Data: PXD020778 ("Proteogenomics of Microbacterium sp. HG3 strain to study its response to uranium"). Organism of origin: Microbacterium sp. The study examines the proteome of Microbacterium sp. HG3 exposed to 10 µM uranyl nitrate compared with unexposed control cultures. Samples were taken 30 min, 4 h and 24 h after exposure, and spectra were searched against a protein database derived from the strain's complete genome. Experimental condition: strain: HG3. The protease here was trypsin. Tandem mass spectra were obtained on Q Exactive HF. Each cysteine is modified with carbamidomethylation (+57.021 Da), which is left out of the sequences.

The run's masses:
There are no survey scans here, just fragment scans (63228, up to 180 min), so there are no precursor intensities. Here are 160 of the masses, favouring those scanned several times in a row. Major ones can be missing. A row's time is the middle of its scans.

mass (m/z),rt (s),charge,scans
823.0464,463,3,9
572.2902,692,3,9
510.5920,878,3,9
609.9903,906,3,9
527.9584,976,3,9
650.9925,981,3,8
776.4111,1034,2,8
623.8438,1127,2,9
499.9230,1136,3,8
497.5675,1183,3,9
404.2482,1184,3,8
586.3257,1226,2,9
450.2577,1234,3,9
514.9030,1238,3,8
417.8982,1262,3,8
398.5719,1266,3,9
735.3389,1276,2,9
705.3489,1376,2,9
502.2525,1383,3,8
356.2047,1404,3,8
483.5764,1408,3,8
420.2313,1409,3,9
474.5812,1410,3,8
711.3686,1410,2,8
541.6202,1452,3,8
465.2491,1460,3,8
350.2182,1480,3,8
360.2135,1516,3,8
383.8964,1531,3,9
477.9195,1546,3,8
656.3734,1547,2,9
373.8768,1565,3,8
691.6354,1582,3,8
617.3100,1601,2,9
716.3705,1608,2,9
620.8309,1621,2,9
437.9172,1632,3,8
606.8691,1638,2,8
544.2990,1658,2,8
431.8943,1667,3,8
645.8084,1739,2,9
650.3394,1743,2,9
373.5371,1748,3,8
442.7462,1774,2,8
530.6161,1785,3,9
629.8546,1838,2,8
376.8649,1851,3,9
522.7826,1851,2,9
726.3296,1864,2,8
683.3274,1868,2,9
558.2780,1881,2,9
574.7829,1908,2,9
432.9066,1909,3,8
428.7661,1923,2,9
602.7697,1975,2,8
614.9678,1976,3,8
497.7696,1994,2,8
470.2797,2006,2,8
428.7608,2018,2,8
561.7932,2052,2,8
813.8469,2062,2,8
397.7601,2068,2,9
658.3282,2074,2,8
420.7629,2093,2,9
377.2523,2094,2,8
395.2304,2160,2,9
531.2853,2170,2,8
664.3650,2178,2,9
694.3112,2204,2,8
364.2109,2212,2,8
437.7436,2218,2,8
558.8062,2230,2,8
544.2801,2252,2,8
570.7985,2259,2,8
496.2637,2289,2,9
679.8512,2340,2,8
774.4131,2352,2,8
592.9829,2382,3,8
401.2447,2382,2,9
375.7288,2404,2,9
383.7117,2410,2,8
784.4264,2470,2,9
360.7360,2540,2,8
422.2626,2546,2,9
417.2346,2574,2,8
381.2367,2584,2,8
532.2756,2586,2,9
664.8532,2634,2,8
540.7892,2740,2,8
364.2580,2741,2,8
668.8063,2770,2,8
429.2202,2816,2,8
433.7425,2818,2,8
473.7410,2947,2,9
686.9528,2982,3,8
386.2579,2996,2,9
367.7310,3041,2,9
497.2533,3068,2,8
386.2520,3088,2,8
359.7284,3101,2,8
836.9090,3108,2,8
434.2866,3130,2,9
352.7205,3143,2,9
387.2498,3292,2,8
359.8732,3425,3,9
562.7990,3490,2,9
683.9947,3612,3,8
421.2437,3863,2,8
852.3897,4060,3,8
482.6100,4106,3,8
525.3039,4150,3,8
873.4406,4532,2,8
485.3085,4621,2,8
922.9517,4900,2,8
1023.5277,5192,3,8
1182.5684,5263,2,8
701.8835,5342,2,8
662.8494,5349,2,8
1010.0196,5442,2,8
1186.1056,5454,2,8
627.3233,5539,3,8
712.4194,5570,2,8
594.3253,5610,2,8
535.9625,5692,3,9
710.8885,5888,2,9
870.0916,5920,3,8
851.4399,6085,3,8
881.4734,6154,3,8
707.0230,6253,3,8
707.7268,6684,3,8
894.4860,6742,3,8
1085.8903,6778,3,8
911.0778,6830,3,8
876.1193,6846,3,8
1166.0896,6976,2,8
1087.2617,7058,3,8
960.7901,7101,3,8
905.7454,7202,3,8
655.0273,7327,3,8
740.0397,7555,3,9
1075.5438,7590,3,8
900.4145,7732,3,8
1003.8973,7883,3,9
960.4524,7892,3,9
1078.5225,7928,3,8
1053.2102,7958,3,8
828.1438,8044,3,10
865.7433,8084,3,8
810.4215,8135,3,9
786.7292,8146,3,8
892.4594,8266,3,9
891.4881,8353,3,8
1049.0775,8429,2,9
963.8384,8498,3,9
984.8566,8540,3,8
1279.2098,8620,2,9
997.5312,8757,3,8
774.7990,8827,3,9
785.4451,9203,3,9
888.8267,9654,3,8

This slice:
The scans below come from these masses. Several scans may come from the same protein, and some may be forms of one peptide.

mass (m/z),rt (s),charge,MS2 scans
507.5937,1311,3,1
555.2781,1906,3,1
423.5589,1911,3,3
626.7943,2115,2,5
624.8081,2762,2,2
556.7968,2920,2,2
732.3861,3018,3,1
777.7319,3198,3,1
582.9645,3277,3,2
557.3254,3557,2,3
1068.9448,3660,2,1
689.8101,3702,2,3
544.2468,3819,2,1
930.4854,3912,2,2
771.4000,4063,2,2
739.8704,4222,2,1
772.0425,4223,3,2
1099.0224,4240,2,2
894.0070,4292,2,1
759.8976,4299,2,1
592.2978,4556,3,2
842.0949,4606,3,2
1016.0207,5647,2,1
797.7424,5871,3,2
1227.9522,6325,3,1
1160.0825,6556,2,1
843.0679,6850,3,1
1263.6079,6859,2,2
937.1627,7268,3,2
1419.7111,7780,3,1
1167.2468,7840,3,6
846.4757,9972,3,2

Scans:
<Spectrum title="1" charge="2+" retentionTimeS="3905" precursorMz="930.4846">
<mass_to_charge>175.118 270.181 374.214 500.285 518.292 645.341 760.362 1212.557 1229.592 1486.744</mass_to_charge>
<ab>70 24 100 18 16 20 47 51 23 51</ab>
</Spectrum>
Best match: IGVITFPGSLDDRDAQR
Estimated confidence: fairly confident
Protein: Phosphoribosylformylglycinamidine synthase subunit PurQ (purQ, A0A4Y4B8N4, Microbacterium maritypicum)
Annotated peaks: 175.118 y1, 270.181 b3, 374.214 y3, 645.341 y5, 760.362 y6, 1212.557 y11-17, 1229.592 y11, 1486.744 b14

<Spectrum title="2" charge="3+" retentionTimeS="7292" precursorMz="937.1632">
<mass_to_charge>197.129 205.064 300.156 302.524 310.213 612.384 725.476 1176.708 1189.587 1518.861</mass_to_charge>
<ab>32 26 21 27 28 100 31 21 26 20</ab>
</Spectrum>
Best match: GM(ox)PVLGICNGFQMLVEAHLLPGGLIR with an M+1 precursor
Estimated confidence: tentative
Lower-ranked matches: GM(ox)PVLGICN(deam)GFQMLVEAHLLPGGLIR, doubtful
A deamidated peptide is hard to tell from a heavier isotope of the unmodified one.
Protein: Phosphoribosylformylglycinamidine synthase subunit PurQ (purQ, A0A4Y4B8N4, Microbacterium maritypicum), if the peptide is right
Annotated peaks for the first candidate: 197.129 int. PV, 205.064 b2, 300.156 int. VEA, 310.213 int. PVL, 612.384 y6, 725.476 y7, 1518.861 y14

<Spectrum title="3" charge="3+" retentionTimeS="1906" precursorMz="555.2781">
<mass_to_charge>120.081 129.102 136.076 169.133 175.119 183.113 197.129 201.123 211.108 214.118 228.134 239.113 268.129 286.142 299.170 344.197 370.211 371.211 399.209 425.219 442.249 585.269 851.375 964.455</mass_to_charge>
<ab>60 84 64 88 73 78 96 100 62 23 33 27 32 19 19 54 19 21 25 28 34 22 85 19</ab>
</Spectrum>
Best match: EVGAPVFIHEADSHR
Estimated confidence: fairly confident
Annotated peaks: 120.081 imm. F, 169.133 int. PV-28, 175.119 y1, 197.129 int. PV, 201.123 a2, 211.108 b2-18, 228.134 int. VGA, 268.129 b3-18, 286.142 b3, 344.197 int. PVF, 399.209 y3, 585.269 y5, 851.375 y7, 964.455 y8

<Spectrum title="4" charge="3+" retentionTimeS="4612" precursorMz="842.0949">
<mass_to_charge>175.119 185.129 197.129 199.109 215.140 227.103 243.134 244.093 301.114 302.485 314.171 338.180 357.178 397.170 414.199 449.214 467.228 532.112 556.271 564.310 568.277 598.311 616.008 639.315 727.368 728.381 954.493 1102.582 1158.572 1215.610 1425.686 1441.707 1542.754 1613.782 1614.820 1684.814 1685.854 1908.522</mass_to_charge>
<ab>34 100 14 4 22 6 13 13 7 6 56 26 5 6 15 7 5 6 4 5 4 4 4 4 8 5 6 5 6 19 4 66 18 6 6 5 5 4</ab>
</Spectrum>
Best match: ALEIGDQLAATPEGGFLNYSSSKR
Estimated confidence: confident
Annotated peaks: 175.119 y1, 185.129 b2, 199.109 int. TP, 215.140 int. LE-28, 227.103 int. PE, 243.134 int. LE, 244.093 int. DQ, 301.114 int. GDQ, 314.171 b3, 357.178 int. DQL, 414.199 int. IGDQ, 564.310 y5, 727.368 b7, 954.493 y8, 1215.610 y11, 1441.707 y13, 1542.754 y14, 1613.782 y15, 1684.814 y16

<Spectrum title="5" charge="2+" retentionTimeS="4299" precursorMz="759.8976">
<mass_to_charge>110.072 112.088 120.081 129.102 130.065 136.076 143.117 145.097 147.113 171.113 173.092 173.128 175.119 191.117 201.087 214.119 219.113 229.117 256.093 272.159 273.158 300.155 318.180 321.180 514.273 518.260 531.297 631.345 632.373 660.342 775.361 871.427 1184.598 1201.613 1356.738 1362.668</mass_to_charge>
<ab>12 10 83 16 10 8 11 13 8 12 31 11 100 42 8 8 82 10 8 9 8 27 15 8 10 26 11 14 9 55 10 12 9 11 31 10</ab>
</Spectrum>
Best match: FAVEALIDEARER
Estimated confidence: confident
Annotated peaks: 112.088 imm. R-17, 120.081 imm. F, 143.117 int. AV-28, 171.113 int. AV, 173.092 int. EA-28, 175.119 y1, 191.117 a2, 201.087 int. EA, 219.113 b2, 229.117 int. VE, 300.155 int. AVE, 318.180 b3, 514.273 y4-17, 518.260 b5, 531.297 y4, 631.345 b6, 660.342 y5, 775.361 y6, 871.427 y7-17, 1184.598 y10-17, 1201.613 y10

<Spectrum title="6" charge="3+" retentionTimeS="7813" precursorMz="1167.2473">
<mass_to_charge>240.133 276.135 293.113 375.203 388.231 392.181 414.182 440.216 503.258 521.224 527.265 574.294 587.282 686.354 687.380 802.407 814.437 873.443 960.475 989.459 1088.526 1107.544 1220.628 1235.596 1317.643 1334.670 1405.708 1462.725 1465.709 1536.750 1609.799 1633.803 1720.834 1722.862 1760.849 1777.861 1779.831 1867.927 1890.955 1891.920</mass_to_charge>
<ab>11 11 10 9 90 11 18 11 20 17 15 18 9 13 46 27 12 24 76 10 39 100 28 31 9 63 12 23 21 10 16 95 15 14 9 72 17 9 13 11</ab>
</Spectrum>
Best match: DLYEKPENVFVAGFIGSPAMNLFSADLADGGVR
Estimated confidence: confident
Annotated peaks: 276.135 int. AGF, 293.113 int. YE, 375.203 int. NLF, 388.231 y4, 392.181 b3, 414.182 int. PAMN, 440.216 int. PENV, 503.258 y5, 521.224 b4, 527.265 int. PAMNL, 574.294 y6, 587.282 int. PENVF, 686.354 int. PENVFV, 687.380 y7, 802.407 y8, 873.443 y9, 960.475 y10, 989.459 b8, 1088.526 b9, 1107.544 y11, 1220.628 y12, 1235.596 b10, 1317.643 b11-17, 1334.670 b11, 1405.708 b12, 1462.725 b13, 1465.709 y14, 1536.750 y15, 1609.799 b14, 1633.803 y16, 1720.834 y17, 1722.862 b15, 1777.861 y18, 1890.955 y19

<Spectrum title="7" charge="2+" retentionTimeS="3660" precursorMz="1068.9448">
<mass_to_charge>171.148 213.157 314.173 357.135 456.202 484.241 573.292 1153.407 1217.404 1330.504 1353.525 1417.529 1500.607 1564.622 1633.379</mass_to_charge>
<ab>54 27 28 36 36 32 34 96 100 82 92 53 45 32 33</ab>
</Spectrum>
Best match: VVDSTAFSLCM(ox)DNNMNM(ox)R
Estimated confidence: doubtful
Lower-ranked matches: VVDSTAFSLCM(ox)DNNM(ox)NMR, doubtful; VVDSTAFSLCMDNNM(ox)NM(ox)R, doubtful
The peaks do not settle the modification site.
Annotated peaks for the first candidate: 171.148 a2, 314.173 b3, 484.241 b5-18, 573.292 b6, 1217.404 y9, 1330.504 y10, 1417.529 y11, 1500.607 y12-64, 1564.622 y12

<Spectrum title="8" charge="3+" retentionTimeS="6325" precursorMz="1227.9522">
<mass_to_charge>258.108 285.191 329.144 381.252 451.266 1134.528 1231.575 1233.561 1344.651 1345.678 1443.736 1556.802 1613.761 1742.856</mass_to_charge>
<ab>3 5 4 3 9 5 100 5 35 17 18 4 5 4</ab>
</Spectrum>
Best match: IAGAEPVALWHGSHDLEGVDALVLPGGFSYGDYLR
Estimated confidence: tentative
Protein: Phosphoribosylformylglycinamidine synthase subunit PurQ (purQ, A0A4Y4B8N4, Microbacterium maritypicum), if the peptide is right
Annotated peaks: 258.108 int. GAE, 329.144 int. AGAE, 381.252 int. PVAL, 451.266 y3, 1134.528 y10, 1231.575 y11, 1344.651 y12, 1443.736 y13, 1556.802 y14, 1742.856 y16

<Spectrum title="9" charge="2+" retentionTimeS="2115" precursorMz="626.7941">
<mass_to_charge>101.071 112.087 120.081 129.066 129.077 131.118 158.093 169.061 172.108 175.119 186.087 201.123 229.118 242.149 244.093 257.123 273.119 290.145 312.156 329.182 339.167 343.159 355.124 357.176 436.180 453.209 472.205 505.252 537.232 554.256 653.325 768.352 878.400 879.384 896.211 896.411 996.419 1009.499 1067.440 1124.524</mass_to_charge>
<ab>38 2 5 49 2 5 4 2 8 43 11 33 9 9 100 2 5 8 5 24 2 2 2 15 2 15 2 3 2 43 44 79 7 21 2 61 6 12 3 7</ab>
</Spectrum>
Best match: GADLQDVTYDR
Estimated confidence: confident
Annotated peaks: 101.071 a2, 112.087 imm. R-17, 129.066 b2, 158.093 y1-17, 175.119 y1, 201.123 int. VT, 229.118 int. DL, 242.149 int. LQ, 244.093 b3, 273.119 y2-17, 290.145 y2, 329.182 a4, 339.167 b4-18, 343.159 int. QDV, 357.176 b4, 436.180 y3-17, 453.209 y3, 472.205 int. DLQD, 505.252 y8^2, 537.232 y4-17, 554.256 y4, 653.325 y5, 768.352 y6, 878.400 y7-18, 879.384 y7-17, 896.411 y7, 1009.499 y8, 1124.524 y9

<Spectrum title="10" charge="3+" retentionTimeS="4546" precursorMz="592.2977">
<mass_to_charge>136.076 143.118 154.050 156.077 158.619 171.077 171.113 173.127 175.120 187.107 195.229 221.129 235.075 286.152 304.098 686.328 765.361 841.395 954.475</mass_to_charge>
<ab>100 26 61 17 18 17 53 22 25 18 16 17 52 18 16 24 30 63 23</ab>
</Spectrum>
Best match: SM(ox)SVLSTVLGGYVTHAH
Estimated confidence: fairly confident
Annotated peaks: 136.076 imm. Y, 143.118 int. LG-28, 156.077 y1, 171.077 b2-64, 171.113 int. LG, 187.107 int. SV, 235.075 b2, 304.098 b3-18, 841.395 y8, 954.475 y9

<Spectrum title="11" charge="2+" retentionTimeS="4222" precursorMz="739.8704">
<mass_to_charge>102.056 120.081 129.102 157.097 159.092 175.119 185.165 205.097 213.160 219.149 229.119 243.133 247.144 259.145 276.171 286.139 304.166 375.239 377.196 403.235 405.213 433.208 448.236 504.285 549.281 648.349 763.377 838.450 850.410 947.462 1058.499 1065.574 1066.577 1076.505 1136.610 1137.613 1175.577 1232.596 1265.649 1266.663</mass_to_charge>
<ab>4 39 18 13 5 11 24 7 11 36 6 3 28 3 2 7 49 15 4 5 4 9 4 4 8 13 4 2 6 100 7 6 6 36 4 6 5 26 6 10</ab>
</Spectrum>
Best match: VFGVEPSDVTAAMR
Estimated confidence: confident
Annotated peaks: 102.056 imm. E, 120.081 imm. F, 129.102 int. GV-28, 157.097 int. GV, 175.119 y1, 205.097 int. FG, 219.149 a2, 229.119 int. VE, 247.144 b2, 276.171 a3, 286.139 int. GVE, 304.166 b3, 375.239 a4, 377.196 y3, 403.235 b4, 433.208 int. FGVE, 448.236 y4, 549.281 y5, 648.349 y6, 763.377 y7, 850.410 y8, 947.462 y9, 1058.499 y10-18, 1076.505 y10, 1175.577 y11, 1232.596 y12

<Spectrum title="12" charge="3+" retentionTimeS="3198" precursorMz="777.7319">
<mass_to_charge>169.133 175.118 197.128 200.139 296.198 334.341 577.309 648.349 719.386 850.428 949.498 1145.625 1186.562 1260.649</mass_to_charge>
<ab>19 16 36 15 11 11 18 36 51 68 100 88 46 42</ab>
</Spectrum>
Best match: GGHGSRPHATIDPVVMAAATVMR
Estimated confidence: fairly confident
Protein: Amidohydrolase (PWF71_02075, A0AAJ5VC13, Microbacterium maritypicum)
Annotated peaks: 169.133 int. PV-28, 175.118 y1, 197.128 int. PV, 296.198 int. PVV, 577.309 y5, 648.349 y6, 719.386 y7, 850.428 y8, 949.498 y9, 1145.625 y11, 1186.562 b12, 1260.649 y12

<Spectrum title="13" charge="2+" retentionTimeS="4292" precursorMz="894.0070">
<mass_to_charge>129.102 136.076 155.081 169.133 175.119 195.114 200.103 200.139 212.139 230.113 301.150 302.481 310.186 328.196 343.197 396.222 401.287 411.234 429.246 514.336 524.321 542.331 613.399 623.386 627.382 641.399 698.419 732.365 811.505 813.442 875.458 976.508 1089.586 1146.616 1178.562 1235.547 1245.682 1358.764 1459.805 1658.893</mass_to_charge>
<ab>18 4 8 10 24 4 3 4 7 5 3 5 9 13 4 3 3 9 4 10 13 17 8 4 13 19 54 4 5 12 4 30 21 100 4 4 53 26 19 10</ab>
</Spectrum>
Best match: APM(ox)AFWKKIAWPVLI
Estimated confidence: tentative
Lower-ranked matches: PHAAGGVAPVARVSASALR, doubtful
Different peptides fit this precursor.
Protein: Probable peptidoglycan glycosyltransferase FtsW (RSA3_08890, A0A147F7Q6, Microbacterium testaceum), if the peptide is right
Annotated peaks for the first candidate: 627.382 y5, 698.419 y6, 811.505 y7, 976.508 b8, 1089.586 b9

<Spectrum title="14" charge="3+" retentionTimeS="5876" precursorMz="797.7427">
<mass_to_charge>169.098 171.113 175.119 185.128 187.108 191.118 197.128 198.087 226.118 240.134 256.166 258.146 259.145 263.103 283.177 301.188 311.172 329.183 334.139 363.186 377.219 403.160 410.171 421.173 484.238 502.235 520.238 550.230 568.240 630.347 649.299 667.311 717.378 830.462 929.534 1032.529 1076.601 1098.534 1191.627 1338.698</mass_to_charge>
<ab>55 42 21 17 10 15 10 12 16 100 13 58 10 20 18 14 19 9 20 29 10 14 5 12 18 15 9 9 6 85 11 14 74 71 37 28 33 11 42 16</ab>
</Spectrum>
Best match: IGSAPAGWSVEDREFTWLLTR
Estimated confidence: tentative
Annotated peaks: 171.113 b2, 175.119 y1, 226.118 int. PAG, 240.134 b3-18, 258.146 b3, 259.145 y2-17, 301.188 a4, 311.172 b4-18, 329.183 b4
Another precursor seems to contribute: VSAFDFVLSPGITDK [z=2] - 187.108 b2, 363.186 y3, 520.238 b5, 630.347 y6, 667.311 b6, 717.378 y7, 830.462 y8, 929.534 y9, 1076.601 y10, 1191.627 y11, 1338.698 y12

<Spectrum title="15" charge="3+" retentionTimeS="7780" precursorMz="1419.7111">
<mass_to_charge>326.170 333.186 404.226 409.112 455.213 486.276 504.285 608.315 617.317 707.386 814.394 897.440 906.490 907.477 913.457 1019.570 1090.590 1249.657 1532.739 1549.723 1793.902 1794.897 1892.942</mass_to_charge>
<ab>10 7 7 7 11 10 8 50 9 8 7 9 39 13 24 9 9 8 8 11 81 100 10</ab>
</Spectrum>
Best match: RHTAAAMVQSAFTAPHVTVFHTVDVTAAM(ox)ELVSSLRDDR with an M+3 precursor
Estimated confidence: doubtful
Lower-ranked matches: RHTAAAM(ox)VQSAFTAPHVTVFHTVDVTAAMELVSSLRDDR with an M+3 precursor, doubtful; RHTAAAMVQ(deam)SAFTAPHVTVFHTVDVTAAM(ox)ELVSSLRDDR with an M+2 precursor, doubtful
Annotated peaks for the first candidate: 608.315 b6, 897.440 y16^2, 1793.902 y16, 1794.897 y16 13C, 1892.942 y17

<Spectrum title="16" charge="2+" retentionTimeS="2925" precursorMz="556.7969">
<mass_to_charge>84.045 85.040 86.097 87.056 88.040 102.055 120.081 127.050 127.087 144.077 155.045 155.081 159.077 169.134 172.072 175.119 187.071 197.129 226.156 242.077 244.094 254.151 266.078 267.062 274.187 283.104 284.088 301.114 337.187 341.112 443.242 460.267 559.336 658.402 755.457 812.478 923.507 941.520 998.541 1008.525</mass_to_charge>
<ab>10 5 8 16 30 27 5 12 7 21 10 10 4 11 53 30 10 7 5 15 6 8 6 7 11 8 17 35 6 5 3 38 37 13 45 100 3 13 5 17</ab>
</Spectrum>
Best match: NGEGPVVWVR
Estimated confidence: confident
Protein: Amidohydrolase (PWF71_02075, A0AAJ5VC13, Microbacterium maritypicum)
Annotated peaks: 84.045 imm. E-18, 87.056 a1, 102.055 imm. E, 127.087 int. GP-28, 144.077 a2, 155.045 b2-17, 155.081 int. GP, 159.077 int. GE-28, 169.134 int. PV-28, 172.072 b2, 175.119 y1, 187.071 int. GE, 197.129 int. PV, 244.094 int. GEG, 254.151 int. GPV, 274.187 y2, 283.104 b3-18, 284.088 b3-17, 301.114 b3, 341.112 b4-17, 443.242 y3-17, 460.267 y3, 559.336 y4, 658.402 y5, 755.457 y6, 812.478 y7, 923.507 y8-18, 941.520 y8, 998.541 y9

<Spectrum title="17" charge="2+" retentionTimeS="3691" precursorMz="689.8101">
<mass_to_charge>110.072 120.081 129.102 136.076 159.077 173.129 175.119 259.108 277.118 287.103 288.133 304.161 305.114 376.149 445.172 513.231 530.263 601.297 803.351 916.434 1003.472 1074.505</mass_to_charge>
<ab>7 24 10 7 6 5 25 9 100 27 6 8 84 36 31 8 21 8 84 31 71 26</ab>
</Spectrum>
Best match: none found

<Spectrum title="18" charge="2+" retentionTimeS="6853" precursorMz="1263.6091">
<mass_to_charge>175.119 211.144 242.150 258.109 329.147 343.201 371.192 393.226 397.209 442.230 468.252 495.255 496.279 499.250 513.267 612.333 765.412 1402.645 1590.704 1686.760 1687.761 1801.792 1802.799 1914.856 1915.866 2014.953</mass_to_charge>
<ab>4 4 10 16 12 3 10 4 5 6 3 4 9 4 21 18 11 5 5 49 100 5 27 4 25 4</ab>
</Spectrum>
Best match: ALGEAAVIDPGMFTGSEDVSWFAR
Estimated confidence: fairly confident
Protein: Amidohydrolase (PWF71_02075, A0AAJ5VC13, Microbacterium maritypicum)
Annotated peaks: 175.119 y1, 242.150 b3, 258.109 int. GEA, 329.147 int. GEAA, 371.192 b4, 393.226 y3, 442.230 b5, 495.255 b6-18, 513.267 b6, 612.333 b7, 765.412 y6, 1686.760 y15, 1801.792 y16, 1914.856 y17

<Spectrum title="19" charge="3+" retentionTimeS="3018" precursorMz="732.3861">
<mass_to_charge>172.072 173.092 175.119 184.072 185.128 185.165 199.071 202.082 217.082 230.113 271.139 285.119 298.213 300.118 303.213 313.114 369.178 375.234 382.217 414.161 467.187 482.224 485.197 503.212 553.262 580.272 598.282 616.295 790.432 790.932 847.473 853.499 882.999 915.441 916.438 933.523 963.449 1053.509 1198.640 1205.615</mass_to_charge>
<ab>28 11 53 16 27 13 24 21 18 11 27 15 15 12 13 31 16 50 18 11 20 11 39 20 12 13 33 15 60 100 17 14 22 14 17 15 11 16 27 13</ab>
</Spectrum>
Best match: GGSETALPAGRPAELQIGDTVR
Estimated confidence: fairly confident
Annotated peaks: 173.092 int. TA, 175.119 y1, 184.072 b3-18, 185.128 int. AL, 199.071 int. SE-18, 202.082 b3, 217.082 int. SE, 313.114 b4-18, 375.234 y3, 382.217 int. PAGR, 414.161 b5-18, 485.197 b6-18, 503.212 b6, 598.282 b7-18, 616.295 b7, 790.432 y15^2, 790.932 y15^2 13C, 1198.640 y11

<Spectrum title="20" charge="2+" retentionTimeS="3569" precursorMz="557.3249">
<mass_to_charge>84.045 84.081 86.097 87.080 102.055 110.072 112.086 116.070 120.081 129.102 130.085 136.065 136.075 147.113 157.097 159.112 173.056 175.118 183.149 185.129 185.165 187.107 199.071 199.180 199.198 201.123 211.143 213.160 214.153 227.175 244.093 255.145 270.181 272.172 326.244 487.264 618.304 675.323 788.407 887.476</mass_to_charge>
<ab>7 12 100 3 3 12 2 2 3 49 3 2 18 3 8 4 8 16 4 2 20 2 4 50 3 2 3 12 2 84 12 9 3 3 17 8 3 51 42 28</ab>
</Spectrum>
Best match: LLVLGMSQPR
Estimated confidence: confident
Annotated peaks: 84.045 imm. Q-17, 86.097 imm. L/I, 112.086 imm. R-17, 175.118 y1, 185.165 int. LV-28, 199.180 a2, 213.160 int. LV, 227.175 b2, 255.145 y2-17, 270.181 int. VLG, 272.172 y2, 326.244 b3, 487.264 y4, 618.304 y5, 675.323 y6, 788.407 y7, 887.476 y8

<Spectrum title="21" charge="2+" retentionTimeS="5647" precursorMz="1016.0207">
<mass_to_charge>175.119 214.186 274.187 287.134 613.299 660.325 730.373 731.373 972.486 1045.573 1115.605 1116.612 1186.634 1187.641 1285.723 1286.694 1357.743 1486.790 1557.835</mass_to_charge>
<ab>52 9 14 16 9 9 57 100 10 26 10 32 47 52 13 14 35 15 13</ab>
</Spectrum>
Best match: TGQTSAEAVAASLALAEVADR
Estimated confidence: fairly confident
Annotated peaks: 175.119 y1, 287.134 b3, 660.325 y6, 1115.605 y11, 1186.634 y12, 1187.641 y12 13C, 1285.723 y13

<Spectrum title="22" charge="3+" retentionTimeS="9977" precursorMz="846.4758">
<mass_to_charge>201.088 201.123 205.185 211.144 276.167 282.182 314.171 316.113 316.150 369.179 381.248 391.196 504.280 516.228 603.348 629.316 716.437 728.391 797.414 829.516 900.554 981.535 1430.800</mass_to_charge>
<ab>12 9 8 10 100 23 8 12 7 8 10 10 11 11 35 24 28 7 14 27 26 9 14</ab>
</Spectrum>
Best match: SLDAELVPLAVAETDLAILVIDTR
Estimated confidence: confident
Annotated peaks: 201.088 int. AE, 201.123 b2, 211.144 int. PL, 276.167 y2, 282.182 int. PLA, 314.171 int. AEL, 316.113 int. DAE, 316.150 b3, 369.179 b4-18, 381.248 int. VPLA, 391.196 y3, 504.280 y4, 516.228 b5, 603.348 y5, 629.316 b6, 716.437 y6, 728.391 b7, 829.516 y7, 900.554 y8

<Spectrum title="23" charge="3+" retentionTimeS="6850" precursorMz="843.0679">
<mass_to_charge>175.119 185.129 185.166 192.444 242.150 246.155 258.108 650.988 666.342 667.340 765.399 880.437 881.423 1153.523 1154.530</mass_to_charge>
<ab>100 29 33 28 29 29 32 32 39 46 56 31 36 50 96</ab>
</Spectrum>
Best match: ALGEAAVIDPGMFTGSEDVSWFAR with an M+1 precursor
Estimated confidence: fairly confident
Protein: Amidohydrolase (PWF71_02075, A0AAJ5VC13, Microbacterium maritypicum)
Annotated peaks: 175.119 y1, 185.129 b2, 242.150 b3, 246.155 y2, 258.108 int. GEA, 666.342 y5, 667.340 y5 13C, 765.399 y6, 880.437 y7, 1153.523 y10, 1154.530 y10 13C

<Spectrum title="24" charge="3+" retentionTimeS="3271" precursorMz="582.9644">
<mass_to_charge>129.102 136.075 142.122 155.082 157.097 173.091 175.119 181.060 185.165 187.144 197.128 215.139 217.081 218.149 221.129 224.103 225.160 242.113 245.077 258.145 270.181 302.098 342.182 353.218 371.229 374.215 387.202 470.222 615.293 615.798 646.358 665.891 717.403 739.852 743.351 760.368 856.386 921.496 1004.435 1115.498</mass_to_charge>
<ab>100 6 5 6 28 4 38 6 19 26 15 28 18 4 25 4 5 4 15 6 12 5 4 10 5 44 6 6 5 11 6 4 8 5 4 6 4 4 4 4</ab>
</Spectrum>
Relative to scan 1, this peptide measures about 113.08 Da lighter. Recurring here: that scan's y1, y3 and y6. Moved by the same mass: scan 1's b3 to 157.097 (b2 here).
Best match: GVITFPGSLDDRDAQR
Estimated confidence: fairly confident
Protein: Phosphoribosylformylglycinamidine synthase subunit PurQ (purQ, A0A4Y4B8N4, Microbacterium maritypicum)
Annotated peaks: 129.102 a2, 155.082 int. PG, 157.097 b2, 175.119 y1, 187.144 int. IT-28, 197.128 int. IT-18, 215.139 int. IT, 224.103 int. PGS-18, 242.113 int. PGS, 258.145 int. GSL, 270.181 b3, 353.218 b4-18, 371.229 b4, 374.215 y3, 470.222 int. PGSLD, 615.293 y11^2, 760.368 y6, 1115.498 y10-17

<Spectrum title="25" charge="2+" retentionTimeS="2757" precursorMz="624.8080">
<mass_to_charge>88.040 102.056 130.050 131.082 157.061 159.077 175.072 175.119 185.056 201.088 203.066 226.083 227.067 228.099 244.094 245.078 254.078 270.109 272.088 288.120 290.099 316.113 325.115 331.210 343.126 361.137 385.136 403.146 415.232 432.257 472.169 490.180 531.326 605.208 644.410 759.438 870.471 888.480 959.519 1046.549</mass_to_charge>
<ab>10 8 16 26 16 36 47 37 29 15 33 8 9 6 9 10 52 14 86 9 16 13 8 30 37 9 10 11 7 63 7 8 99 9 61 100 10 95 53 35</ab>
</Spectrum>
Best match: DSSAEDIVTGVR
Estimated confidence: confident
Annotated peaks: 88.040 a1, 102.056 imm. E, 131.082 int. SA-28, 159.077 int. SA, 175.072 a2, 175.119 y1, 185.056 b2-18, 201.088 int. AE, 203.066 b2, 227.067 int. ED-18, 245.078 int. ED, 270.109 int. SAE-18, 272.088 b3-18, 288.120 int. SAE, 290.099 b3, 316.113 int. AED, 331.210 y3, 343.126 b4-18, 361.137 b4, 403.146 int. SAED, 415.232 y4-17, 432.257 y4, 472.169 b5-18, 490.180 b5, 531.326 y5, 605.208 b6, 644.410 y6, 759.438 y7, 870.471 y8-18, 888.480 y8, 959.519 y9, 1046.549 y10

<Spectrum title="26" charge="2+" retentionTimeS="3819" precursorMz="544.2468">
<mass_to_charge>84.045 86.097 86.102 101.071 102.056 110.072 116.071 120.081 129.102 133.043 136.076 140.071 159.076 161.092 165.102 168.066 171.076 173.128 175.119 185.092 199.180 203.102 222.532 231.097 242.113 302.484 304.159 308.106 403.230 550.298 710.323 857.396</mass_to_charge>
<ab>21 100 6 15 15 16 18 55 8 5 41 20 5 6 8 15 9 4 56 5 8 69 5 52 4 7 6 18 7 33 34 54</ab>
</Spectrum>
Best match: TEFCFLDR
Estimated confidence: confident
Protein: Phosphocarrier protein HPr (ptsP, A0AAJ5VD68, Microbacterium maritypicum)
Annotated peaks: 84.045 imm. E-18, 86.097 imm. L/I, 102.056 imm. E, 120.081 imm. F, 133.043 imm. C(cam), 175.119 y1, 203.102 a2, 231.097 b2, 308.106 int. FC, 403.230 y3, 550.298 y4, 710.323 y5, 857.396 y6

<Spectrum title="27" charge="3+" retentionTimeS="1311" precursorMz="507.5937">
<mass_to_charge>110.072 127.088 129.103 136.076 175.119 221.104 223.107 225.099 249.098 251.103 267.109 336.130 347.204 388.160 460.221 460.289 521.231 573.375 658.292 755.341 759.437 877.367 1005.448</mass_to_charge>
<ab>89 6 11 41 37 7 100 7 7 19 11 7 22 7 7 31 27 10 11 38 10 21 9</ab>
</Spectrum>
Best match: SRTDNTSDALLTAR
Estimated confidence: confident
Annotated peaks: 175.119 y1, 347.204 y3, 460.289 y4, 573.375 y5, 759.437 y7, 877.367 b8

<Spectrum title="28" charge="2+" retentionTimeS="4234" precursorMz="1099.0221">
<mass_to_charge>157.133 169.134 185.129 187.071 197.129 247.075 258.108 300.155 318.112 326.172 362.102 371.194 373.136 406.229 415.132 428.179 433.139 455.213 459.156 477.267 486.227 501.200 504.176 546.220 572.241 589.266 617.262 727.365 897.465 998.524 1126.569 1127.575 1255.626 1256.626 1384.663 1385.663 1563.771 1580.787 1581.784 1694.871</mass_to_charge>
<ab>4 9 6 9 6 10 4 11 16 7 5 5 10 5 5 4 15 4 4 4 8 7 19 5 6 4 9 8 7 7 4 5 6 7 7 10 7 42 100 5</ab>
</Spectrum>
Best match: ADMDALPVEEQTGLSYASTAK
Estimated confidence: confident
Protein: Amidohydrolase (PWF71_02075, A0AAJ5VC13, Microbacterium maritypicum)
Annotated peaks: 157.133 int. AL-28, 169.134 int. PV-28, 185.129 int. AL, 187.071 b2, 197.129 int. PV, 247.075 int. DM, 258.108 int. EQ, 300.155 int. DAL, 318.112 b3, 326.172 int. PVE, 362.102 int. DMD, 406.229 y4, 415.132 b4-18, 433.139 b4, 455.213 int. PVEE, 477.267 y5, 504.176 b5, 589.266 a6, 617.262 b6, 727.365 y7, 897.465 y9, 998.524 y10, 1126.569 y11, 1127.575 y11 13C, 1255.626 y12, 1256.626 y12 13C, 1384.663 y13, 1385.663 y13 13C, 1563.771 y15-17, 1580.787 y15

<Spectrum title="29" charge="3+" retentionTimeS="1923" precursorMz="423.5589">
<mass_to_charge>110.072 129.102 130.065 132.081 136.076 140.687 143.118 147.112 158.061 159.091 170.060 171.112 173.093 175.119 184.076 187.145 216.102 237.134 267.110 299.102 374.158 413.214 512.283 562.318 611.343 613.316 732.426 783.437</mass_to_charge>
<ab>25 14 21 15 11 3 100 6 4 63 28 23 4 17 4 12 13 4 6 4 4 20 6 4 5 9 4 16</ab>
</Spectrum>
Best match: AVWETAVVHEK
Estimated confidence: confident
Protein: Phosphocarrier protein HPr (ptsP, A0AAJ5VD68, Microbacterium maritypicum)
Annotated peaks: 110.072 imm. H, 129.102 y1-18, 143.118 a2, 147.112 y1, 159.091 imm. W, 171.112 b2, 173.093 int. TA, 237.134 int. VH, 267.110 int. HE, 413.214 y3, 512.283 y4, 611.343 y5, 783.437 y7

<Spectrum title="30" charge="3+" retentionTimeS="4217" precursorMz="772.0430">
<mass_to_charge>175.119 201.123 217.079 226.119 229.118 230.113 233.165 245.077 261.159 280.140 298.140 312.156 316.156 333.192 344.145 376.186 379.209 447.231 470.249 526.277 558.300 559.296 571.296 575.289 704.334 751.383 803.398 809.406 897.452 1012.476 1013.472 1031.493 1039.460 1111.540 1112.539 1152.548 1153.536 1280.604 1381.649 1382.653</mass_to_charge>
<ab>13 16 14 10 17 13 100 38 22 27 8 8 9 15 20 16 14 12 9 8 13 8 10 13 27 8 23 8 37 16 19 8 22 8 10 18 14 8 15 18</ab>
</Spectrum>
Best match: FLDEVESITQIDDTHTHWK
Estimated confidence: fairly confident
Annotated peaks: 233.165 a2, 261.159 b2, 333.192 y2, 344.145 int. DEV, 376.186 b3, 470.249 y3, 571.296 y4, 809.406 y6, 1039.460 y8, 1152.548 y9, 1280.604 y10, 1381.649 y11, 1382.653 y11 13C

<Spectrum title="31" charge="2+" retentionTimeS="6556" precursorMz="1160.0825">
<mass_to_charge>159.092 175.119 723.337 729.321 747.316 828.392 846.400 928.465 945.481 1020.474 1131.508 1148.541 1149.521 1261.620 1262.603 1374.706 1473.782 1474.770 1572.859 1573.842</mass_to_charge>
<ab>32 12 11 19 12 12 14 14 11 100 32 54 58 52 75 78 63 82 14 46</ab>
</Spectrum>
Best match: SDWSGTLVVLIQPAEEYGAGAR
Estimated confidence: fairly confident
Protein: Amidohydrolase (PWF71_02075, A0AAJ5VC13, Microbacterium maritypicum)
Annotated peaks: 159.092 imm. W, 175.119 y1, 723.337 y7, 729.321 b7-18, 747.316 b7, 828.392 b8-18, 846.400 b8, 945.481 b9, 1020.474 y10, 1131.508 y11-17, 1148.541 y11, 1261.620 y12, 1374.706 y13, 1473.782 y14, 1572.859 y15

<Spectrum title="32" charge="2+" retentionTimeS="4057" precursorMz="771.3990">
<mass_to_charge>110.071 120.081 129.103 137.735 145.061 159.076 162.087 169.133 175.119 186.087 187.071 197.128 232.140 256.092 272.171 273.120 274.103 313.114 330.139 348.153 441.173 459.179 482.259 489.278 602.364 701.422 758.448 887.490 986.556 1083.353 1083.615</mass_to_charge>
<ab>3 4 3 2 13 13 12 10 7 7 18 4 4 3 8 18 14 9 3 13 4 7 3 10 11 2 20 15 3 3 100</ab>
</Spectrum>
Best match: DASGQPVEGVIGSIGR
Estimated confidence: fairly confident
Annotated peaks: 145.061 int. SG, 159.076 a2, 169.133 int. PV-28, 175.119 y1, 186.087 int. GQ, 187.071 b2, 197.128 int. PV, 232.140 y2, 256.092 b3-18, 273.120 int. SGQ, 274.103 b3, 313.114 b4-18, 441.173 b5-18, 459.179 b5, 482.259 int. PVEGV, 489.278 y5, 602.364 y6, 701.422 y7, 758.448 y8, 887.490 y9, 986.556 y10, 1083.615 y11

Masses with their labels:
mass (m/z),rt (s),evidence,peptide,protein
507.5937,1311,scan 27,SRTDNTSDALLTAR,-
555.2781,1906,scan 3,EVGAPVFIHEADSHR,-
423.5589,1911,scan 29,AVWETAVVHEK,ptsP
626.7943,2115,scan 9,GADLQDVTYDR,-
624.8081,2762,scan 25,DSSAEDIVTGVR,-
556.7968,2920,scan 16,NGEGPVVWVR,Amidohydrolase (A0AAJ5VC13)
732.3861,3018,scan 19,GGSETALPAGRPAELQIGDTVR,-
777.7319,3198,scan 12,GGHGSRPHATIDPVVMAAATVMR,Amidohydrolase (A0AAJ5VC13)
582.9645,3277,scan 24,GVITFPGSLDDRDAQR,purQ
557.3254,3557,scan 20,LLVLGMSQPR,-
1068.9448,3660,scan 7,VVDSTAFSLCM(ox)DNNMNM(ox)R (site uncertain),-
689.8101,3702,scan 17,no label,-
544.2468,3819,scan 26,TEFCFLDR,ptsP
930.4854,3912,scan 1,IGVITFPGSLDDRDAQR,purQ
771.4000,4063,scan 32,DASGQPVEGVIGSIGR,-
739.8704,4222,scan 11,VFGVEPSDVTAAMR,-
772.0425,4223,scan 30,FLDEVESITQIDDTHTHWK,-
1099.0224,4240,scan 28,ADMDALPVEEQTGLSYASTAK,Amidohydrolase (A0AAJ5VC13)
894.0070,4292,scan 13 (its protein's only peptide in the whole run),APM(ox)AFWKKIAWPVLI (only a guess),"Probable peptidoglycan glycosyltransferase FtsW (A0A147F7Q6), if the peptide is right (rests on one peptide)"
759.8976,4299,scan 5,FAVEALIDEARER,-
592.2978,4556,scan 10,SM(ox)SVLSTVLGGYVTHAH,-
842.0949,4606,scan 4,ALEIGDQLAATPEGGFLNYSSSKR,-
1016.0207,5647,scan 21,TGQTSAEAVAASLALAEVADR,-
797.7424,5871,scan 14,IGSAPAGWSVEDREFTWLLTR (uncertain),-
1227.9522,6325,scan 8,IAGAEPVALWHGSHDLEGVDALVLPGGFSYGDYLR (uncertain),"purQ, if the peptide is right"
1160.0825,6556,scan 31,SDWSGTLVVLIQPAEEYGAGAR,Amidohydrolase (A0AAJ5VC13)
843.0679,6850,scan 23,ALGEAAVIDPGMFTGSEDVSWFAR with an M+1 precursor,Amidohydrolase (A0AAJ5VC13)
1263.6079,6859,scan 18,ALGEAAVIDPGMFTGSEDVSWFAR,Amidohydrolase (A0AAJ5VC13)
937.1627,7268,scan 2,GM(ox)PVLGICNGFQMLVEAHLLPGGLIR with an M+1 precursor (only a guess),"purQ, if the peptide is right"
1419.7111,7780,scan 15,RHTAAAMVQSAFTAPHVTVFHTVDVTAAM(ox)ELVSSLRDDR with an M+3 precursor (only a guess),-
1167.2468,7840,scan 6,DLYEKPENVFVAGFIGSPAMNLFSADLADGGVR,-
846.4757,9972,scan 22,SLDAELVPLAVAETDLAILVIDTR,-

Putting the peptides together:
- Scans 1 and 24: 2 peptides of Phosphoribosylformylglycinamidine synthase subunit PurQ (purQ, A0A4Y4B8N4, Microbacterium maritypicum). These scans cover residues 5-21 of its 235 residues. Scans 2 and 8 may belong here too.
- Scans 12, 16, 18, 23, 28 and 31: 5 peptides of Amidohydrolase (PWF71_02075, A0AAJ5VC13, Microbacterium maritypicum). These scans cover residues 55-85, 121-142, 194-216 and 317-340 of its 404 residues.
- Scans 26 and 29: 2 peptides of Phosphocarrier protein HPr (ptsP, A0AAJ5VD68, Microbacterium maritypicum). These scans cover residues 388-398 and 571-578 of its 838 residues.